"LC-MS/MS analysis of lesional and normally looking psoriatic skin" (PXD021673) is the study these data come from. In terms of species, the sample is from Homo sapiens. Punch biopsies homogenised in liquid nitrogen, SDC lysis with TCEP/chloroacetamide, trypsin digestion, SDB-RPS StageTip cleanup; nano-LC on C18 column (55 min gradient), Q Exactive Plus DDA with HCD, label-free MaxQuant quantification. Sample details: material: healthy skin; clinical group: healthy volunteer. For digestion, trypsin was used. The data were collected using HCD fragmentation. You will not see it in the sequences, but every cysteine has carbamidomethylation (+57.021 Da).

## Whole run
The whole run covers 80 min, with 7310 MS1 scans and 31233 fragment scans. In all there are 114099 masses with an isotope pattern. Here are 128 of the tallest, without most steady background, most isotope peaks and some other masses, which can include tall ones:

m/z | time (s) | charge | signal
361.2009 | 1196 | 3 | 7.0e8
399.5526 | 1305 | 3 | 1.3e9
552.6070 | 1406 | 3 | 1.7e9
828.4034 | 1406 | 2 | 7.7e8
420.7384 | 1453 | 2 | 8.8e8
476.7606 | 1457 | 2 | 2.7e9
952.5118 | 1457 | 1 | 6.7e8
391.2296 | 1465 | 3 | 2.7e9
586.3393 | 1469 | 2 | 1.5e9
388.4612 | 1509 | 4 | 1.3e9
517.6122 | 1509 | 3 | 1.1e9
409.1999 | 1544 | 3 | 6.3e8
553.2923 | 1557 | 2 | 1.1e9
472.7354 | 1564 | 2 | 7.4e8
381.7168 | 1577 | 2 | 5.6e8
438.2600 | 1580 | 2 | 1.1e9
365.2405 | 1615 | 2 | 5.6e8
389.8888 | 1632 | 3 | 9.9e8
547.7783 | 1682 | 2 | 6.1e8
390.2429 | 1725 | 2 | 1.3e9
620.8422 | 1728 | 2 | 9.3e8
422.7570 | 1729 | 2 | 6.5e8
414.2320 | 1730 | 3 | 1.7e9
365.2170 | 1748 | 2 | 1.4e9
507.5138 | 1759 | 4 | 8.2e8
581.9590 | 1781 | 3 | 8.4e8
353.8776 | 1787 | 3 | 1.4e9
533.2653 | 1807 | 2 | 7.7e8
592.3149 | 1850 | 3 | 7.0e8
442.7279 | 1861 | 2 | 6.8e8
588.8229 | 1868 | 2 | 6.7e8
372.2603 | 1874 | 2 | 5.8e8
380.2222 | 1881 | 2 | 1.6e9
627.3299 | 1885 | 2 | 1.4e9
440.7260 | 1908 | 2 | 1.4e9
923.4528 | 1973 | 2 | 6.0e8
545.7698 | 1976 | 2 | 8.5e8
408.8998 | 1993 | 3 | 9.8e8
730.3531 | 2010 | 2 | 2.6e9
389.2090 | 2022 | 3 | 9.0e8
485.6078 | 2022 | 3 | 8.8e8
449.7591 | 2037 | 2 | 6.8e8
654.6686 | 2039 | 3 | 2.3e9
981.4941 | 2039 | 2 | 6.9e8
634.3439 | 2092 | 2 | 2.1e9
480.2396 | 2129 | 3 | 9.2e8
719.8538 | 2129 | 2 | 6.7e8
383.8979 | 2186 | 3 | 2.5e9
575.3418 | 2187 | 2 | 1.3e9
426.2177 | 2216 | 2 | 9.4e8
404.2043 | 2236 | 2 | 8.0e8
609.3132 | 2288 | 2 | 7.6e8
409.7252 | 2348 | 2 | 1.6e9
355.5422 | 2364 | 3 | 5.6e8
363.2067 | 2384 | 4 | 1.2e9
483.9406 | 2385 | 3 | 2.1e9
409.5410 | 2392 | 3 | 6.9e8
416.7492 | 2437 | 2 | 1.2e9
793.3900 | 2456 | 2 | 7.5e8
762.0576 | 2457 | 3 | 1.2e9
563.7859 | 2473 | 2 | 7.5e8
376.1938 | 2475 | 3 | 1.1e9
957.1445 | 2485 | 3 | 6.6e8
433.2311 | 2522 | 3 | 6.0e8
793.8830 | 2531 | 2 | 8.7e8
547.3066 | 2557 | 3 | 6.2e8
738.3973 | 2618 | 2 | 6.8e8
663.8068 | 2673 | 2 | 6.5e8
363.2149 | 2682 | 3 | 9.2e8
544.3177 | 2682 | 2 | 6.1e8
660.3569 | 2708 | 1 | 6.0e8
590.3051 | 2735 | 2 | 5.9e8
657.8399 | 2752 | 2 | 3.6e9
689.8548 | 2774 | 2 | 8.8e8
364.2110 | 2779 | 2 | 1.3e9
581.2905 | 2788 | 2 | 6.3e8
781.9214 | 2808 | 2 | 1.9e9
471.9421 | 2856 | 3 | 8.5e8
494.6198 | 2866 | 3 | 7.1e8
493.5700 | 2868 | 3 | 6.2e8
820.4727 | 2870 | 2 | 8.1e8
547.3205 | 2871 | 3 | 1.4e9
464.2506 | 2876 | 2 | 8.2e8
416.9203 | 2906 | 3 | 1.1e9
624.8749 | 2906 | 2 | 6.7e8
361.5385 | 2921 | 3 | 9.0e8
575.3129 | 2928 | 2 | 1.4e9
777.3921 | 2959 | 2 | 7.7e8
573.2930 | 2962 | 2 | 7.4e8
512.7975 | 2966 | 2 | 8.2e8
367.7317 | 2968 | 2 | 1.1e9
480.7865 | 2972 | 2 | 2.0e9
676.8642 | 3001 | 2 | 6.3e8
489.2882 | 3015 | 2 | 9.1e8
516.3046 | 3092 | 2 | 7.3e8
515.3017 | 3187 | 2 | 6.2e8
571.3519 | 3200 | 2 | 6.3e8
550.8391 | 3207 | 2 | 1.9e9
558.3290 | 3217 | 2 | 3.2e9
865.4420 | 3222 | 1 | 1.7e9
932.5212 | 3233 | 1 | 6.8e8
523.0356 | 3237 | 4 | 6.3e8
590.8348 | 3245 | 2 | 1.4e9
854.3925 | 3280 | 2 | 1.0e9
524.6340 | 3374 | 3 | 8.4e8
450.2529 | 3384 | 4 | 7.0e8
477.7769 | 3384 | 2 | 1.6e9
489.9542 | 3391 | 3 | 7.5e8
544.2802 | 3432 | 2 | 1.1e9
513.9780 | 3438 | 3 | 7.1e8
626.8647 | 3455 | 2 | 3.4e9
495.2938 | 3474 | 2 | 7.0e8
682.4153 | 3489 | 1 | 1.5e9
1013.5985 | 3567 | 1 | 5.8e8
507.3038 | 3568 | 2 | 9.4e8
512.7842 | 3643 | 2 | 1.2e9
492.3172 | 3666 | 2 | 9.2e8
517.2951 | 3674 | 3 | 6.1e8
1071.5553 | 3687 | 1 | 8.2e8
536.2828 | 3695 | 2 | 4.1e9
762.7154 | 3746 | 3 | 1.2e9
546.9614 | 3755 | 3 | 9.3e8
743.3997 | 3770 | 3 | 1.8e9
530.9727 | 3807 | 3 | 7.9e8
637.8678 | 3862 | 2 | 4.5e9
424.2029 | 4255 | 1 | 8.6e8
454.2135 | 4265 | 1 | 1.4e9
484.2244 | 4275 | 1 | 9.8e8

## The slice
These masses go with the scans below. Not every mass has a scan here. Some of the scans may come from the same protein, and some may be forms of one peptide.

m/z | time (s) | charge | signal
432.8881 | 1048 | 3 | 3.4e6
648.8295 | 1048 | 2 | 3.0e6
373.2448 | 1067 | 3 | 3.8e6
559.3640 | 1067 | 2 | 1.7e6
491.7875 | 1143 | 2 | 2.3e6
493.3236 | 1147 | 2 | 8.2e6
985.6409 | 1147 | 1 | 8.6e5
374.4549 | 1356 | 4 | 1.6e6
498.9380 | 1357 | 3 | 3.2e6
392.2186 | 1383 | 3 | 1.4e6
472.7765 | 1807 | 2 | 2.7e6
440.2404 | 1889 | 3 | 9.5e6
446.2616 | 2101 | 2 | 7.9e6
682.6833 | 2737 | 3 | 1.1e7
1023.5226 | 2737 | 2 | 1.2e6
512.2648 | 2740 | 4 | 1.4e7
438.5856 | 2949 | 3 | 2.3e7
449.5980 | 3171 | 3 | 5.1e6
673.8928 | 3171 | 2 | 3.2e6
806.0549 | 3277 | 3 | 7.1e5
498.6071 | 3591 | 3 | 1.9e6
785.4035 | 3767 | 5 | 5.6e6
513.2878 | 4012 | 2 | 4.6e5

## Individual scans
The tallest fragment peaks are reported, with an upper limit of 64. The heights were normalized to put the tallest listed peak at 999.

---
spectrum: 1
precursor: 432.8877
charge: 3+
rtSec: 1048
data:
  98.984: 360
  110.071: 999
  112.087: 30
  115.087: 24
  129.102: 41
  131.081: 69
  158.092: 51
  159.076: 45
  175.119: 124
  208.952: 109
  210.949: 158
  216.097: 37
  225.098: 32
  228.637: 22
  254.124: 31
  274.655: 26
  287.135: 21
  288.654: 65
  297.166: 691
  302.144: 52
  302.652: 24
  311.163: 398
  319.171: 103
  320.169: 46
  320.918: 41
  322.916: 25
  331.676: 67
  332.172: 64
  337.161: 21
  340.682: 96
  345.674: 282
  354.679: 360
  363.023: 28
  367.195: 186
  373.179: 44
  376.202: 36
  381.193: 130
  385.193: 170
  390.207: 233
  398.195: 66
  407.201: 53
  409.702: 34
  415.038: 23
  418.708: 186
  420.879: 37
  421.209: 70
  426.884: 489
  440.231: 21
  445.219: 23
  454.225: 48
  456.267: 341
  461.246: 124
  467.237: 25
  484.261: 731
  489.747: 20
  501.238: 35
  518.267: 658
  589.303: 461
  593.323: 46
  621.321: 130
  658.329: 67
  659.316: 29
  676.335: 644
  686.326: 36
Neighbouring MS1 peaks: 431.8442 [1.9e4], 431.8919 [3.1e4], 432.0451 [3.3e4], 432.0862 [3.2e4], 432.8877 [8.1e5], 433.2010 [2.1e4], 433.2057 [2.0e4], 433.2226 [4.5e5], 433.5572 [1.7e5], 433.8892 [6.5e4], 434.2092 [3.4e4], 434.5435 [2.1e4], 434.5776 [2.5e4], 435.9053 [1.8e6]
Peptide: NRNVHSAGAAGSR
Confidence: 0.99
Protein: Isoform 2 of Inter-alpha-trypsin inhibitor heavy chain H4 (ITIH4, Q14624-2) (or a close relative)
Assignments: immonium H 110.071; immonium R-NH3 112.087; int. SA-CO 131.081; y1-NH3 158.092; int. SA 159.076; y1 175.119; int. SAG 216.097; int. HS 225.098; b2-NH3 254.124; int. SAGA 287.135; y3-NH3 302.144; b5-NH3^2 302.652; b5^2 311.163; y3 319.171; b6-H2O^2 345.674; b6^2 354.679; y4-NH3 373.179; b7-H2O^2 381.193; b3 385.193; y4 390.207; y9-H2O^2 398.195; y9^2 407.201; b8-H2O^2 409.702; b8^2 418.708; parent-H2O^3 426.884; b9-H2O^2 445.219; b9^2 454.225; a4 456.267; y5 461.246; b4-NH3 467.237; b4 484.261; b10^2 489.747; y6-NH3 501.238; y6 518.267; y7 589.303; a5 593.323; b5 621.321; y8-H2O 658.329; y8 676.335

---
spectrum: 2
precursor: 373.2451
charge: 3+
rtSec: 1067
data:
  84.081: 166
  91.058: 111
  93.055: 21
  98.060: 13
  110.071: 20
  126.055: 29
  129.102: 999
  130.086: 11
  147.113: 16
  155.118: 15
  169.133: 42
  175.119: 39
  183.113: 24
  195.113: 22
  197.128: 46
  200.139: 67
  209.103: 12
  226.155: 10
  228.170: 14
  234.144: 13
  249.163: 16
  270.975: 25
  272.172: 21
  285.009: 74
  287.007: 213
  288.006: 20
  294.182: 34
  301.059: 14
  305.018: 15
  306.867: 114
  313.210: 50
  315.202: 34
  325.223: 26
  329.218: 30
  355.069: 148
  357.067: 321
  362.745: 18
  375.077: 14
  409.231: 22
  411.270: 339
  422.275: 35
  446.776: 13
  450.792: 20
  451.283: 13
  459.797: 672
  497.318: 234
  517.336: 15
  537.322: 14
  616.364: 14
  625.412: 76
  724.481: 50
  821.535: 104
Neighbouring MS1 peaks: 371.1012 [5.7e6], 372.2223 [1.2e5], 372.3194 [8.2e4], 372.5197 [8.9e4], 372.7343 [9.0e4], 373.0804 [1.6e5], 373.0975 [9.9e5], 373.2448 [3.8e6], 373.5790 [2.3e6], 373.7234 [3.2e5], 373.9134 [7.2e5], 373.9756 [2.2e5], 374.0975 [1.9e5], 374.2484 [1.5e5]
Peptide: AKPPVKPKPR
Confidence: 0.99
Protein: 182 kDa tankyrase-1-binding protein (TNKS1BP1, Q9C0C2)
Assignments: immonium K-NH3 84.081; y1 175.119; b2-NH3 183.113; b2 200.139; y4^2 249.163; y2 272.172; int. PPV 294.182; y8^3 306.867; y5^2 313.210; int. PVK 325.223; y6^2 362.745; y7^2 411.270; int. KPPV 422.275; y8-NH3^2 451.283; y8^2 459.797; y4 497.318; y5 625.412; y6 724.481; y7 821.535

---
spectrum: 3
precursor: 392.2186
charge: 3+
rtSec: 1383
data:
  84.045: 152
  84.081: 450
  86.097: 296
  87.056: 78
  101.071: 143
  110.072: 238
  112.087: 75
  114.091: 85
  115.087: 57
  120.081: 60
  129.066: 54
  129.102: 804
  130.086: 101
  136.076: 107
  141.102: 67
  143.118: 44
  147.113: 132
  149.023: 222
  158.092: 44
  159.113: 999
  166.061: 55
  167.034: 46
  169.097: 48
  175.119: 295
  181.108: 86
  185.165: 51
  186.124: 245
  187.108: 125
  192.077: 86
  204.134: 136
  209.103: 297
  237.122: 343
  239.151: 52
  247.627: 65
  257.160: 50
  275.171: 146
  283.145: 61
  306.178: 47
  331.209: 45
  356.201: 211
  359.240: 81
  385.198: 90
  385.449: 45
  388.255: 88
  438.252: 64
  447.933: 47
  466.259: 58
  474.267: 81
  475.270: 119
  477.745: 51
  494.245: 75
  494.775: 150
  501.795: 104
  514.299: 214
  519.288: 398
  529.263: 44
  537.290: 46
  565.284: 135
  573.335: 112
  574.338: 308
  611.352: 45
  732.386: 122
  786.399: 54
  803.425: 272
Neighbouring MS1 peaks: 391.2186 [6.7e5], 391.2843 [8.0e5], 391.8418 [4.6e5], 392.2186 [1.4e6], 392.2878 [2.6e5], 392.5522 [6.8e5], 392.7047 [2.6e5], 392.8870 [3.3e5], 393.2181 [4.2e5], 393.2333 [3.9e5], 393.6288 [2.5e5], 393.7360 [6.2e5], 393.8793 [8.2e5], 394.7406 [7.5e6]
Peptide: SVGKASEQLAGK
Confidence: 0.99
Protein: Arginase-1 (ARG1, P05089)
Assignments: immonium E-H2O 84.045; immonium K-NH3 84.081; immonium L/I 86.097; immonium Q 101.071; y1-H2O 129.102; y1-NH3 130.086; y1 147.113; a2 159.113; b2-H2O 169.097; y2-H2O 186.124; b2 187.108; y2 204.134; y3-H2O 257.160; y3 275.171; b8-H2O^2 385.198; y4 388.255; y9^2 466.259; b10-NH3^2 477.745; y10^2 494.775; y7 732.386; y8-NH3 786.399; y8 803.425

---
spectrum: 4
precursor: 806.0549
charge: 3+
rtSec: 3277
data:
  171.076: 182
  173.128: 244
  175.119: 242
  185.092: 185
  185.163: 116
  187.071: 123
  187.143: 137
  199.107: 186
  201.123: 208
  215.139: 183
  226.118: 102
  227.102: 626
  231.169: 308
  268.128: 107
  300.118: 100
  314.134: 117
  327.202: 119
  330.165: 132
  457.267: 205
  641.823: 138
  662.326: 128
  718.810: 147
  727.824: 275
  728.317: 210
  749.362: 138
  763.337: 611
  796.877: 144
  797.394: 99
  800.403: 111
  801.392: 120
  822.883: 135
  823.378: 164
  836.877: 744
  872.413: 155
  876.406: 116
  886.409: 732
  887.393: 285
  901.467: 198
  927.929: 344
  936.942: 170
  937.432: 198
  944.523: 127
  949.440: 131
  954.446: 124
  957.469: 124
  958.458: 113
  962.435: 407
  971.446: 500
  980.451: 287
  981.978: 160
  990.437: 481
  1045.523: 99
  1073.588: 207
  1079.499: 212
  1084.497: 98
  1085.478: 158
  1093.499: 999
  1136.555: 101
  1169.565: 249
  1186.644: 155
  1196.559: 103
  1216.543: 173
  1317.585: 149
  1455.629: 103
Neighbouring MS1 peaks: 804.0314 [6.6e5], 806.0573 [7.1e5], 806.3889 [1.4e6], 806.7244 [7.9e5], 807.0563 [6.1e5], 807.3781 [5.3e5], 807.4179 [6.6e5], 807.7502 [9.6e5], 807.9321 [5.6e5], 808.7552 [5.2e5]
Peptide: NFTGRNDANPETHAFVTSPEIV
Confidence: 0.99
Protein: Aconitate hydratase, mitochondrial (ACO2, Q99798)
Assignments: int. VT-CO 173.128; int. SP 185.092; int. DA 187.071; int. PE-CO 199.107; int. VT 201.123; int. PE 227.102; y2 231.169; int. SPE 314.134; y4 457.267; b13-H2O^2 718.810; b13^2 727.824; b14^2 763.337; y15-H2O^2 797.394; b15^2 836.877; b8 876.406; b16^2 886.409; b17-H2O^2 927.929; b17^2 936.942; y9-H2O 944.523; b18-H2O^2 971.446; b18^2 980.451; b9 990.437; b20-H2O^2 1084.497; b20^2 1093.499; b11 1216.543; b12 1317.585

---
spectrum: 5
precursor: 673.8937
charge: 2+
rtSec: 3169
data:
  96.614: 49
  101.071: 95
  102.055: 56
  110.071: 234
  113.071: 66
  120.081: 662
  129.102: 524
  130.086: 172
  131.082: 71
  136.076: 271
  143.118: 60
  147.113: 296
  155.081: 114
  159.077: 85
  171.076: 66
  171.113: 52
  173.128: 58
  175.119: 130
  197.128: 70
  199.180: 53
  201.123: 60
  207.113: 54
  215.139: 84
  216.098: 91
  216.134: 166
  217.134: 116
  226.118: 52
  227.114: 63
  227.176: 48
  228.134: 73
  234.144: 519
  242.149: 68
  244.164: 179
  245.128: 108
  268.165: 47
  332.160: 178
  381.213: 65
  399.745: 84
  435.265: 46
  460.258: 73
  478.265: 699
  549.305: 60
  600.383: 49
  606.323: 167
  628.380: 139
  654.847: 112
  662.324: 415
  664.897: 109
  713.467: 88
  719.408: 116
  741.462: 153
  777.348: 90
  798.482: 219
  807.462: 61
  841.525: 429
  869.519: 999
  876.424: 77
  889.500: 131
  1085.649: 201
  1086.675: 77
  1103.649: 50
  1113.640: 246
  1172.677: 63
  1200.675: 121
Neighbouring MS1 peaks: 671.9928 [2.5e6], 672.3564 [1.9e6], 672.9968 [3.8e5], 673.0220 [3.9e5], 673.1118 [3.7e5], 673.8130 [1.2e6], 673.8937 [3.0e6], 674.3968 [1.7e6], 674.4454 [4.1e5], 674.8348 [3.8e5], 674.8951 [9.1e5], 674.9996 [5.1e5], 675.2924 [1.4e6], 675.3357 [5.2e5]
Peptide: SRTIGIIGAPFSK
Confidence: 0.99
Protein: Arginase-1 (ARG1, P05089)
Assignments: immonium F 120.081; y1-H2O 129.102; y1-NH3 130.086; int. IG-CO 143.118; y1 147.113; int. IG 171.113; int. TI-H2O 197.128; int. II-CO 199.180; int. TI 215.139; y2-H2O 216.134; int. PF-CO 217.134; int. GAP 226.118; b2-NH3 227.114; int. II 227.176; y2 234.144; int. IGA 242.149; int. PF 245.128; int. PFS 332.160; y3 381.213; b8^2 399.745; b9^2 435.265; y4-H2O 460.258; y4 478.265; y5 549.305; a6 600.383; y6 606.323; b6 628.380; a7 713.467; y7 719.408; b7 741.462; b8 798.482; a9 841.525; b9 869.519; a11 1085.649; y11 1103.649; b11 1113.640; a12 1172.677; b12 1200.675

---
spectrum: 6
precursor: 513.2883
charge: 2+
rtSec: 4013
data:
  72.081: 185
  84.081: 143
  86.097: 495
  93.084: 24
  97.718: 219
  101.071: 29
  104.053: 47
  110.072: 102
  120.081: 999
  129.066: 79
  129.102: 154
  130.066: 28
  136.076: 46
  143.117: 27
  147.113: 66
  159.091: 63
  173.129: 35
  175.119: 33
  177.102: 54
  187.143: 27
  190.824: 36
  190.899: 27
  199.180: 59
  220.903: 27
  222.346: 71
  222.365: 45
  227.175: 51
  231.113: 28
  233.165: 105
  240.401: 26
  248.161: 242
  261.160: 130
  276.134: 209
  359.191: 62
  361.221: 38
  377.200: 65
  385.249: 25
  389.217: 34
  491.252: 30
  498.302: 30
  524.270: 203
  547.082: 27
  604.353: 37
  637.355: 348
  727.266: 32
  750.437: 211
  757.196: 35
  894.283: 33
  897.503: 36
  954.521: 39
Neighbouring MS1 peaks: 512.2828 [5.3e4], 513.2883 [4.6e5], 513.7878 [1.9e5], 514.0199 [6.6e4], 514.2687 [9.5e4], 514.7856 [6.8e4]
Peptide: KM(ox)ILTFEK
Confidence: 0.95
Protein: Beta-catenin-like protein 1 (CTNNBL1, Q8WYA6)
Assignments: immonium K-NH3 84.081; immonium L/I 86.097; immonium M 104.053; immonium F 120.081; y1-H2O 129.102; y1 147.113; int. IL-CO 199.180; int. IL 227.175; b2 276.134; a3 361.221; b3 389.217; int. LTFE 491.252; y4 524.270; y5 637.355; b6 750.437

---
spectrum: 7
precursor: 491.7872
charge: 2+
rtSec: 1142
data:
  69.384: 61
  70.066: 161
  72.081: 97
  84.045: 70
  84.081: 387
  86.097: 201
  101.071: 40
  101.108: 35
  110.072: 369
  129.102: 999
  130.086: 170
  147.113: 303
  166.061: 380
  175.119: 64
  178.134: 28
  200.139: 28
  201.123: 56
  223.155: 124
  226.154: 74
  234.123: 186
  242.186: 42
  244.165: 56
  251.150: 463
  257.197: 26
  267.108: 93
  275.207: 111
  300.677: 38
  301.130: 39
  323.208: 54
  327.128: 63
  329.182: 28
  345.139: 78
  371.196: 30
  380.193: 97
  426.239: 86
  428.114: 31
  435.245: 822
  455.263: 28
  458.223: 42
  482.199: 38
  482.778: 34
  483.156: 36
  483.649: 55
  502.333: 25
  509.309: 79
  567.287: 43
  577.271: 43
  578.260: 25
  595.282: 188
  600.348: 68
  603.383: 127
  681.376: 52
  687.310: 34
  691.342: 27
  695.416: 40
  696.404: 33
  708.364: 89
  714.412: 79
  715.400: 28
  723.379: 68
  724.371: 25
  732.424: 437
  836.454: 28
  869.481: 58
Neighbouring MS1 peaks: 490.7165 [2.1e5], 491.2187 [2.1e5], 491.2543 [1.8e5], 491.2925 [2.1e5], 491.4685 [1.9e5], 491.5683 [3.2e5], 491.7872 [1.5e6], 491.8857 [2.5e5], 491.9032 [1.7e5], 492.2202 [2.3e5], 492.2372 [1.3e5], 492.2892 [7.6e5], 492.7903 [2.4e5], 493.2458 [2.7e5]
Peptide: IHETNLKK
Confidence: 0.99
Protein: Aconitate hydratase, mitochondrial (ACO2, Q99798)
Assignments: immonium E-H2O 84.045; immonium K-NH3 84.081; immonium L/I 86.097; immonium K 101.108; immonium H 110.072; y1-H2O 129.102; y1-NH3 130.086; y1 147.113; a2 223.155; int. LK 242.186; b2 251.150; y2-H2O 257.197; int. HE 267.108; y2 275.207; int. ETN-H2O 327.128; int. TNL 329.182; int. ETN 345.139; b3 380.193; y7-H2O^2 426.239; y7^2 435.245; int. ETNL 458.223; int. HETN 482.199; parent-H2O^2 482.778; y4 502.333; a5 567.287; b5-H2O 577.271; b5-NH3 578.260; b5 595.282; y5 603.383; b6-NH3 691.342; b6 708.364; y6-H2O 714.412; y6-NH3 715.400; y6 732.424; b7 836.454; y7 869.481

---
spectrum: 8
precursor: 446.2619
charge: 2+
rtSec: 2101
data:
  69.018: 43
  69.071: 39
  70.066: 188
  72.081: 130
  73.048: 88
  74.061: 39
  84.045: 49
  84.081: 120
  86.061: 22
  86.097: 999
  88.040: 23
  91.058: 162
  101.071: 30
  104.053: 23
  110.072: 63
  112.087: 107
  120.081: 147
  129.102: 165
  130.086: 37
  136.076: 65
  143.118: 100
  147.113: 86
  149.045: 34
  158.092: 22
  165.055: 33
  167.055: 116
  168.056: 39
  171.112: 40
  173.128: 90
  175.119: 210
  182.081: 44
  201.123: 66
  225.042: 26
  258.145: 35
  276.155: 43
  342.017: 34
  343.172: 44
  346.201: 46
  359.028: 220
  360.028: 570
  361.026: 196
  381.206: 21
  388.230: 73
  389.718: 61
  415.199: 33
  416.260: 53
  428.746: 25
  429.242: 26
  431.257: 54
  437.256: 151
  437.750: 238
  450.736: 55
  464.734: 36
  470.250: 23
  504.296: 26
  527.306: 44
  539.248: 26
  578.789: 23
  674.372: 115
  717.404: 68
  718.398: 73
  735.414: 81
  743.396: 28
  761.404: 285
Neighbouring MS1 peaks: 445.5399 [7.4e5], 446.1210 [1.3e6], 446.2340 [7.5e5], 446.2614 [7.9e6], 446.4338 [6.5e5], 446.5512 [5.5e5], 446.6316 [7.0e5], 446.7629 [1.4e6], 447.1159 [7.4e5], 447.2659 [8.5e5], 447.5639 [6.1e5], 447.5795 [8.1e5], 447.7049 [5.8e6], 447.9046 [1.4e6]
Peptide: ISFRVNR
Confidence: 0.80
Protein: Rho GDP-dissociation inhibitor 1 (ARHGDIA, P52565), if the peptide is right
Assignments: immonium V 72.081; immonium L/I 86.097; immonium R-NH3 112.087; immonium F 120.081; y1-NH3 158.092; a2 173.128; y1 175.119; b2 201.123; y5^2 346.201; y6-NH3^2 381.206; y3 388.230; y6^2 389.718; parent-H2O^2 437.256; parent-NH3^2 437.750; b4 504.296; y4-NH3 527.306; y5-NH3 674.372; b6 717.404; y6-NH3 761.404

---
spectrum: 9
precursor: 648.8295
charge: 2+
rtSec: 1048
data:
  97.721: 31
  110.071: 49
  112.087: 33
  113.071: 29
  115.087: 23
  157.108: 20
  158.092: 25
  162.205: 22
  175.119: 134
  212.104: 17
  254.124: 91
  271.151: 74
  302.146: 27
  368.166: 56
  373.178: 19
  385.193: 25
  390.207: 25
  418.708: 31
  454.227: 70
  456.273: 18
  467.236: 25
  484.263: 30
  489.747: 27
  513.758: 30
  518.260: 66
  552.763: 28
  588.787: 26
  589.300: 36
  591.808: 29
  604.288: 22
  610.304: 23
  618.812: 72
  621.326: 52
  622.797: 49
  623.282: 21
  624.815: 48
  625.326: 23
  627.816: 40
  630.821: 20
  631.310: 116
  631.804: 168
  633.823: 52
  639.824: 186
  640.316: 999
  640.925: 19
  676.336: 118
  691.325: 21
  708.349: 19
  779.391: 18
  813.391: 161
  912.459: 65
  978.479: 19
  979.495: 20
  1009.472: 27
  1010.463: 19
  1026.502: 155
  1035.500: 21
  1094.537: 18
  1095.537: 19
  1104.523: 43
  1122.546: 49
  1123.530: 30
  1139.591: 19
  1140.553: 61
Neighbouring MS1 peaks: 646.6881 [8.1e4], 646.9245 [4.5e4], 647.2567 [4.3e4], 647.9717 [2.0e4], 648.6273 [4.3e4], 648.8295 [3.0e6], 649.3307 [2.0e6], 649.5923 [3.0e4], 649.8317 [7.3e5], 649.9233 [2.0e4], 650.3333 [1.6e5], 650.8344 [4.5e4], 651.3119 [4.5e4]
The same neutral mass as scan 1, in a different charge state and at about the same time. Recurring here: scan 1's b8^2, b9^2, b10^2, y1, y4, y6, y7 and y8.
Peptide: NRNVHSAGAAGSR
Confidence: 0.99
Protein: Isoform 2 of Inter-alpha-trypsin inhibitor heavy chain H4 (ITIH4, Q14624-2) (or a close relative)
Assignments: immonium H 110.071; immonium R-NH3 112.087; y1-H2O 157.108; y1-NH3 158.092; y1 175.119; b2-NH3 254.124; b2 271.151; y3-NH3 302.146; b3-NH3 368.166; y4-NH3 373.178; b3 385.193; y4 390.207; b8^2 418.708; b9^2 454.227; b4-NH3 467.236; b4 484.263; b10^2 489.747; y11^2 513.758; y6 518.260; b12-H2O^2 552.763; y7 589.300; y12^2 591.808; b5-NH3 604.288; b5 621.326; parent-H2O^2 639.824; parent-NH3^2 640.316; y8 676.336; b6-NH3 691.325; b6 708.349; b7 779.391; y9 813.391; y10 912.459; b10 978.479; y11-NH3 1009.472; y11 1026.502; b11 1035.500; a12 1094.537; a12 iso1 1095.537; b12-H2O 1104.523; b12 1122.546

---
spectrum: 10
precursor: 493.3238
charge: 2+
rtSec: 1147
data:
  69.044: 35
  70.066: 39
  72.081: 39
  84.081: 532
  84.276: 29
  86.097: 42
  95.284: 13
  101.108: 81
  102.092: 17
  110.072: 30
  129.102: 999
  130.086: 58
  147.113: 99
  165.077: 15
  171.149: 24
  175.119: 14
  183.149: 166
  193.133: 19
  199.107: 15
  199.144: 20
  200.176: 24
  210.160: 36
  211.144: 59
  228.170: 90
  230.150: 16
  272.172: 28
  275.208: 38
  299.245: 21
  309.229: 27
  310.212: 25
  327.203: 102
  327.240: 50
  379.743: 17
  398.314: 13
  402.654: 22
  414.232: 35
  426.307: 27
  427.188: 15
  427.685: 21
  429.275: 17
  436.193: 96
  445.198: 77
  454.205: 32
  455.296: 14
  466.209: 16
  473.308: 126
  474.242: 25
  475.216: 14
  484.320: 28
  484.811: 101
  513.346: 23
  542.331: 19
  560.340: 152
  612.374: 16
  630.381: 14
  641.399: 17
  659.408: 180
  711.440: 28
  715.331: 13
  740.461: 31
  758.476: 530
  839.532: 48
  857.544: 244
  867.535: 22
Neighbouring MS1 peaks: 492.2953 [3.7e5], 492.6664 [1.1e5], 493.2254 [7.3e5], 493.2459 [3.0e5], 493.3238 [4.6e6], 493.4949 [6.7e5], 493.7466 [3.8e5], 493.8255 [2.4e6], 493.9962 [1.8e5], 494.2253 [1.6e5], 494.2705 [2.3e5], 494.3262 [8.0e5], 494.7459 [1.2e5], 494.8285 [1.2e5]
Peptide: KVVVSPTKK
Confidence: 0.99
Protein: Nucleolin (NCL, P19338)
Assignments: immonium P 70.066; immonium V 72.081; immonium K-NH3 84.081; a1 101.108; y1-H2O 129.102; y1-NH3 130.086; y1 147.113; int. VV-CO 171.149; int. PT 199.107; int. VV 199.144; a2 200.176; b2-H2O 210.160; b2-NH3 211.144; b2 228.170; int. TK 230.150; y2 275.208; a3 299.245; b3-H2O 309.229; b3-NH3 310.212; int. PTK 327.203; b3 327.240; y7^2 379.743; a4 398.314; int. SPTK 414.232; b4 426.307; y8^2 429.275; y4-H2O 455.296; y4 473.308; parent-H2O^2 484.320; parent-NH3^2 484.811; y5-H2O 542.331; y5 560.340; y6-H2O 641.399; y6 659.408; b7 711.440; y7-H2O 740.461; y7 758.476; b8 839.532; y8 857.544

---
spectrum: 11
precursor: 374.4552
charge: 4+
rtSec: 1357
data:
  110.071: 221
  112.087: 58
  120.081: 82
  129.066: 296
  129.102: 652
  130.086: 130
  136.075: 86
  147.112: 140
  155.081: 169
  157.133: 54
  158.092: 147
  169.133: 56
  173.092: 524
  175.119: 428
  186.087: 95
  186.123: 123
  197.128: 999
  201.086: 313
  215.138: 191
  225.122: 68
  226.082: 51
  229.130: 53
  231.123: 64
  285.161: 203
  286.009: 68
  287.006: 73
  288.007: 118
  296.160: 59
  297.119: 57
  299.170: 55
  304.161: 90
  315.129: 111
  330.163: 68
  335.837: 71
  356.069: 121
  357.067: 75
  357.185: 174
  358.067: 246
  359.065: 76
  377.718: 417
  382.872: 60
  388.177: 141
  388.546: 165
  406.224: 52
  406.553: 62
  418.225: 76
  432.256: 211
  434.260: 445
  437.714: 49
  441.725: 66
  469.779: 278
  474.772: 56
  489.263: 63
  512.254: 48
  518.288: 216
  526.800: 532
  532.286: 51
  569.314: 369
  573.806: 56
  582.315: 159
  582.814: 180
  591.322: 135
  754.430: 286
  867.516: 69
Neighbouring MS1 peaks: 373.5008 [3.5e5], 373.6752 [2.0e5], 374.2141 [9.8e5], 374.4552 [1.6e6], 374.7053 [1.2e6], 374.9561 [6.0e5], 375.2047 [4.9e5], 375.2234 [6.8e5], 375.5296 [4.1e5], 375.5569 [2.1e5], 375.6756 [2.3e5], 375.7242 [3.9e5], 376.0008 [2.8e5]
Peptide: EIAENALGKHKER
Confidence: 0.99
Protein: Heterogeneous nuclear ribonucleoprotein H3 (HNRNPH3, P31942)
Assignments: immonium H 110.071; immonium R-NH3 112.087; y1-NH3 158.092; int. AE-CO 173.092; y1 175.119; int. NA 186.087; int. GK 186.123; int. AE 201.086; a2 215.138; b2-H2O 225.122; y4^2 285.161; b3-H2O 296.160; int. AEN-H2O 297.119; int. NAL 299.170; y2 304.161; int. AEN 315.129; y6^2 377.718; y11^3 418.225; y3 432.256; y7^2 434.260; y8^2 469.779; y9-NH3^2 518.288; y9^2 526.800; y4 569.314; y10-H2O^2 582.315; y10-NH3^2 582.814; y10^2 591.322; y6 754.430; y7 867.516

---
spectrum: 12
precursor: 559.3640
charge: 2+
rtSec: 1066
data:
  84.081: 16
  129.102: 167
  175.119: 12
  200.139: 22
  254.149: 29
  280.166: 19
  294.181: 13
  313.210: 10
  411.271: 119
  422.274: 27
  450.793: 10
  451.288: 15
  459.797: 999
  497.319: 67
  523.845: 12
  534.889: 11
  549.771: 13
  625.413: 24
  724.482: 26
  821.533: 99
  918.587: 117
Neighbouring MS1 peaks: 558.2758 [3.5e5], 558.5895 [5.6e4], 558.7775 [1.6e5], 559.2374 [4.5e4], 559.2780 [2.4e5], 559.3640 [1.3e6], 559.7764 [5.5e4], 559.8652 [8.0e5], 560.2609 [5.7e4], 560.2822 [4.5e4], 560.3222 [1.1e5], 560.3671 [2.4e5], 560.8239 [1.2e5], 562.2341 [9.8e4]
Same neutral mass as scan 2, at another charge and at about the same time. Recurring here: scan 2's y1, y4, y5, y5^2, y6, y7, y7^2 and y8^2.
Peptide: AKPPVKPKPR
Confidence: 0.99
Protein: 182 kDa tankyrase-1-binding protein (TNKS1BP1, Q9C0C2)
Assignments: immonium K-NH3 84.081; y1 175.119; b2 200.139; b3-NH3 280.166; int. PPV 294.181; y5^2 313.210; y7^2 411.271; int. KPPV 422.274; y8-NH3^2 451.288; y8^2 459.797; y4 497.319; y9^2 523.845; y5 625.413; y6 724.482; y7 821.533; y8 918.587

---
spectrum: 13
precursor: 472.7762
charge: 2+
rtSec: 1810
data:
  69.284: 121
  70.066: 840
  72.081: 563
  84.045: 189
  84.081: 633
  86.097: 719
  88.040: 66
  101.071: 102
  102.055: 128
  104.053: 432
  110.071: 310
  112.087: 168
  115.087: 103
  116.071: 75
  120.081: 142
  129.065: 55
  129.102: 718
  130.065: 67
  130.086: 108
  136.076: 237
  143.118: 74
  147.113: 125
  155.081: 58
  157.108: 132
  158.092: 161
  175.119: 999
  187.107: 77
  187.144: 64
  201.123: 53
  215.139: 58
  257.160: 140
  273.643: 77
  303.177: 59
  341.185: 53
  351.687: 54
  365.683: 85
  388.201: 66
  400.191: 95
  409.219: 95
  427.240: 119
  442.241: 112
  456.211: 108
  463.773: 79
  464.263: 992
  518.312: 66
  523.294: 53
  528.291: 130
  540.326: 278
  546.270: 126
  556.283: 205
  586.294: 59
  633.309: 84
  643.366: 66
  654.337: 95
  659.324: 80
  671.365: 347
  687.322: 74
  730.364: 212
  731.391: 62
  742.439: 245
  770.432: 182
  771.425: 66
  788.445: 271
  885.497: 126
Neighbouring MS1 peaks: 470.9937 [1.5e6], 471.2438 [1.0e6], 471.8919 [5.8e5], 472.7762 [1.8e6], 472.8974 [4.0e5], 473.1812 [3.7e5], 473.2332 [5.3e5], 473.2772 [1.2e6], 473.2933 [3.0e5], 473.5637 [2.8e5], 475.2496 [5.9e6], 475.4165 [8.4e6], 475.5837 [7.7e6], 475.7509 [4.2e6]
Peptide: RGNVIMVR
Confidence: 0.99
Protein: Ankyrin-1 (ANK1, P16157)
Assignments: immonium V 72.081; immonium L/I 86.097; immonium M 104.053; immonium R-NH3 112.087; y1-H2O 157.108; y1-NH3 158.092; y1 175.119; y2-NH3 257.160; y3-NH3 388.201; b4 427.240; parent-H2O^2 463.773; parent-NH3^2 464.263; y4 518.312; b5-NH3 523.294; b5 540.326; a6 643.366; b6-NH3 654.337; b6 671.365; a7 742.439; b7 770.432; y7-NH3 771.425; y7 788.445

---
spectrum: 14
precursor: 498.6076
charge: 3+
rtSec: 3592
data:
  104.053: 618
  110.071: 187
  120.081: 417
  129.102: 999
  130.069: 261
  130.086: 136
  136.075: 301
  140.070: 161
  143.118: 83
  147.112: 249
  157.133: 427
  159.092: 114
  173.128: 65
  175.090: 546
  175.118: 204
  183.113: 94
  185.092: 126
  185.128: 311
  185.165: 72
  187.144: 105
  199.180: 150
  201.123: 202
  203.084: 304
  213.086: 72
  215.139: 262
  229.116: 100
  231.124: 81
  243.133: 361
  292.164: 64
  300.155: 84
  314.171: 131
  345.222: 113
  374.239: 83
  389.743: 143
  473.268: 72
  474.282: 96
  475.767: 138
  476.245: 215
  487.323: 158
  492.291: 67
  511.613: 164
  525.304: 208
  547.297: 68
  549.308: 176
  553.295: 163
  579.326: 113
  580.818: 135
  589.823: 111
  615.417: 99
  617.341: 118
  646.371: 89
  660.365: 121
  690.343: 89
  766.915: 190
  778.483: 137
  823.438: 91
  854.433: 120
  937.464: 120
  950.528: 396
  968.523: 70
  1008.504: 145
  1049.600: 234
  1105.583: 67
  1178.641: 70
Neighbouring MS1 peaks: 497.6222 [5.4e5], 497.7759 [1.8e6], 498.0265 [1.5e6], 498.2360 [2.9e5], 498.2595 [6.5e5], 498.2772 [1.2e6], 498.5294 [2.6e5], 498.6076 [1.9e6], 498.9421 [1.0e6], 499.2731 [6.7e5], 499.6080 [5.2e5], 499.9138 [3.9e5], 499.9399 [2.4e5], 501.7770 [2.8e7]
Peptide: MALEVGDYKINLK
Confidence: 0.99
Protein: Cadherin-1 (CDH1, P12830)
Assignments: immonium M 104.053; y1-H2O 129.102; y1-NH3 130.086; immonium Y 136.075; y1 147.112; a2 175.090; b2 203.084; int. ALE 314.171; y3 374.239; y6^2 389.743; y8^2 475.767; y4 487.323; y9^2 525.304; y10-H2O^2 580.818; y10^2 589.823; y5 615.417; y11^2 646.371; y6 778.483; y8 950.528; y9 1049.600; y10 1178.641
Probable co-eluting peptide: LAGDKANYWWLR [z=3] - y1 175.118; b2 185.128; y3 474.282; y4 660.365; y6 937.464; y7 1008.504

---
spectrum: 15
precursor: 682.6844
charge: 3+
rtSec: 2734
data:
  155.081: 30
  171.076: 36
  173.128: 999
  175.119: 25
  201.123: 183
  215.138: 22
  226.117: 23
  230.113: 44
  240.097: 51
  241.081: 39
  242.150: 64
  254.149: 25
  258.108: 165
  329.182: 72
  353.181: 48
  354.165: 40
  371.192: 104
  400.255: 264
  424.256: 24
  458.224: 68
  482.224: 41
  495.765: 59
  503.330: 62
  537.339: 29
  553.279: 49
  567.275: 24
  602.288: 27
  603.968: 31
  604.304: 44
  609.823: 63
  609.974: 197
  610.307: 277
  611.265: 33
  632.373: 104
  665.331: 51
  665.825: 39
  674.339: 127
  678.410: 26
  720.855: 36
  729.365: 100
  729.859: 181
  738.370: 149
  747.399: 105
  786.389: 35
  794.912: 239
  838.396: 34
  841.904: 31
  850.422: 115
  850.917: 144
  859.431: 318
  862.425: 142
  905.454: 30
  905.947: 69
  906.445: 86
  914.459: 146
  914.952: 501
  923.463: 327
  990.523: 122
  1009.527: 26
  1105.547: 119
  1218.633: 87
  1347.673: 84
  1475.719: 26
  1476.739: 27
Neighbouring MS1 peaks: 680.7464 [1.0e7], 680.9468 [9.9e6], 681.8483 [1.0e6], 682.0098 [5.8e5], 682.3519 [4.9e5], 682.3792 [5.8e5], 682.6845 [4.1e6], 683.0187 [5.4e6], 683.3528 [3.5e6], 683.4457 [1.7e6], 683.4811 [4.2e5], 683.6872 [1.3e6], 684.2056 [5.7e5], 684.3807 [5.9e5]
Peptide: SIQEIQELDKDDESLRK
Confidence: 0.99
Protein: Rho GDP-dissociation inhibitor 1 (ARHGDIA, P52565)
Assignments: a2 173.128; b2 201.123; int. QE-CO 230.113; int. QE-H2O 240.097; int. IQ 242.150; int. QE 258.108; b3 329.182; int. IQE-H2O 353.181; int. IQE 371.192; b4 458.224; y8^2 495.765; y4 503.330; y9^2 553.279; y10^2 609.823; y5 632.373; y11-H2O^2 665.331; y11-NH3^2 665.825; y11^2 674.339; y12-H2O^2 729.365; y12-NH3^2 729.859; y12^2 738.370; y6 747.399; y13^2 794.912; y14-H2O^2 850.422; y14-NH3^2 850.917; y14^2 859.431; y7 862.425; y15-H2O^2 914.459; y15-NH3^2 914.952; y15^2 923.463; y8 990.523; y9 1105.547; y10 1218.633; y11 1347.673

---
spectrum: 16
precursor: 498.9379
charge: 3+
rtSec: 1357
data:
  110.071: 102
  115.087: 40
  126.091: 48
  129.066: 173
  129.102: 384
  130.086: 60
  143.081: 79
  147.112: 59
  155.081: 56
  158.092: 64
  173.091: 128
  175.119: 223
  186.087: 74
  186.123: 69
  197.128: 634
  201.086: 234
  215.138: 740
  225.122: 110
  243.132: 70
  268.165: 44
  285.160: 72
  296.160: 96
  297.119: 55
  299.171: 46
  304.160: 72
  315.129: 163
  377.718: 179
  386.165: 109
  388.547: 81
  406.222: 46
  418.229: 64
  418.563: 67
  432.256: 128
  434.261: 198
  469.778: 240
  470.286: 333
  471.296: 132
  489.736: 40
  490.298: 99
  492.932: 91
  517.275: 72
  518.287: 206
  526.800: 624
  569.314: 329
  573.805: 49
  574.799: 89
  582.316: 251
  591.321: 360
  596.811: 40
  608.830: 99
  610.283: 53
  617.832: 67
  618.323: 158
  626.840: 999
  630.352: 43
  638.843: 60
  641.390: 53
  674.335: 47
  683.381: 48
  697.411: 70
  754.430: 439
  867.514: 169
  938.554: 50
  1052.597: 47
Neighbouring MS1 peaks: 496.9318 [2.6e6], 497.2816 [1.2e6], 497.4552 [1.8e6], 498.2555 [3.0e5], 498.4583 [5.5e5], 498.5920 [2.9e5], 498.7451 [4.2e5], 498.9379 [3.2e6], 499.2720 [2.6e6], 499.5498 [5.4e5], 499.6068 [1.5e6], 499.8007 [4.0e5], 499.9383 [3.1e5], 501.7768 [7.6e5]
Same neutral mass as scan 11, at another charge and at about the same time. Recurring here: that scan's y6, y6^2, y7, y7^2, y8^2, y9^2, y10^2 and y11^3.
Peptide: EIAENALGKHKER
Confidence: 0.99
Protein: Heterogeneous nuclear ribonucleoprotein H3 (HNRNPH3, P31942)
Assignments: immonium H 110.071; y1-NH3 158.092; int. AE-CO 173.091; y1 175.119; int. NA 186.087; int. GK 186.123; int. AE 201.086; a2 215.138; b2-H2O 225.122; b2 243.132; y4^2 285.160; b3-H2O 296.160; int. AEN-H2O 297.119; int. NAL 299.171; y2 304.160; int. AEN 315.129; y6^2 377.718; int. AENA 386.165; y11^3 418.229; y11^3 iso1 418.563; y3 432.256; y7^2 434.261; y8^2 469.778; parent-H2O^3 492.932; y9-NH3^2 518.287; y9^2 526.800; y4 569.314; y10-H2O^2 582.316; y10^2 591.321; b6-H2O 610.283; y11-H2O^2 617.832; y11-NH3^2 618.323; y11^2 626.840; y12^2 683.381; y5 697.411; y6 754.430; y7 867.514; y8 938.554; y9 1052.597

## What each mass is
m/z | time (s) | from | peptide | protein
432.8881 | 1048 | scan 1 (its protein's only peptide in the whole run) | NRNVHSAGAAGSR | ITIH4 (or a close relative) (rests on one peptide)
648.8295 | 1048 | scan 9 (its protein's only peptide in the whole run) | NRNVHSAGAAGSR | ITIH4 (or a close relative) (rests on one peptide)
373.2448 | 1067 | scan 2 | AKPPVKPKPR | TNKS1BP1
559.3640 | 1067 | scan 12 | AKPPVKPKPR | TNKS1BP1
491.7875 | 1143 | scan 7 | IHETNLKK | ACO2
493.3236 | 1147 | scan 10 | KVVVSPTKK | NCL
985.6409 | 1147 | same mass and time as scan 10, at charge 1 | KVVVSPTKK | NCL
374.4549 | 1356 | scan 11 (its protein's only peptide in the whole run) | EIAENALGKHKER | HNRNPH3 (rests on one peptide)
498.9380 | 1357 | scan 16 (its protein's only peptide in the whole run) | EIAENALGKHKER | HNRNPH3 (rests on one peptide)
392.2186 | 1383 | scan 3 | SVGKASEQLAGK | ARG1
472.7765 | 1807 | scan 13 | RGNVIMVR | ANK1
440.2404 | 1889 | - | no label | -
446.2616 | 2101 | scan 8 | ISFRVNR (uncertain) | ARHGDIA, if the peptide is right
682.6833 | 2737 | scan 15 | SIQEIQELDKDDESLRK | ARHGDIA
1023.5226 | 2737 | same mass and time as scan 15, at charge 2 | SIQEIQELDKDDESLRK | ARHGDIA
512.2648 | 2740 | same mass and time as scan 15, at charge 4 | SIQEIQELDKDDESLRK | ARHGDIA
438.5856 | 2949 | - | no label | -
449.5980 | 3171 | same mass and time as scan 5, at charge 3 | SRTIGIIGAPFSK | ARG1
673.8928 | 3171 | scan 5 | SRTIGIIGAPFSK | ARG1
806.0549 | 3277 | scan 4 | NFTGRNDANPETHAFVTSPEIV | ACO2
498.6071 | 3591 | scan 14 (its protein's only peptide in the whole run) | MALEVGDYKINLK | CDH1 (rests on one peptide)
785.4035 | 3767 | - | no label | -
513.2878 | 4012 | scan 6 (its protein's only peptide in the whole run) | KM(ox)ILTFEK | CTNNBL1 (rests on one peptide)

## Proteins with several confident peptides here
- Scans 3 and 5: 2 peptides of Arginase-1 (ARG1, P05089). These scans cover residues 5-17 and 72-83 of its 322 residues.
- Scans 4 and 7: 2 peptides of Aconitate hydratase, mitochondrial (ACO2, Q99798). These scans cover residues 475-496 and 694-701 of its 780 residues.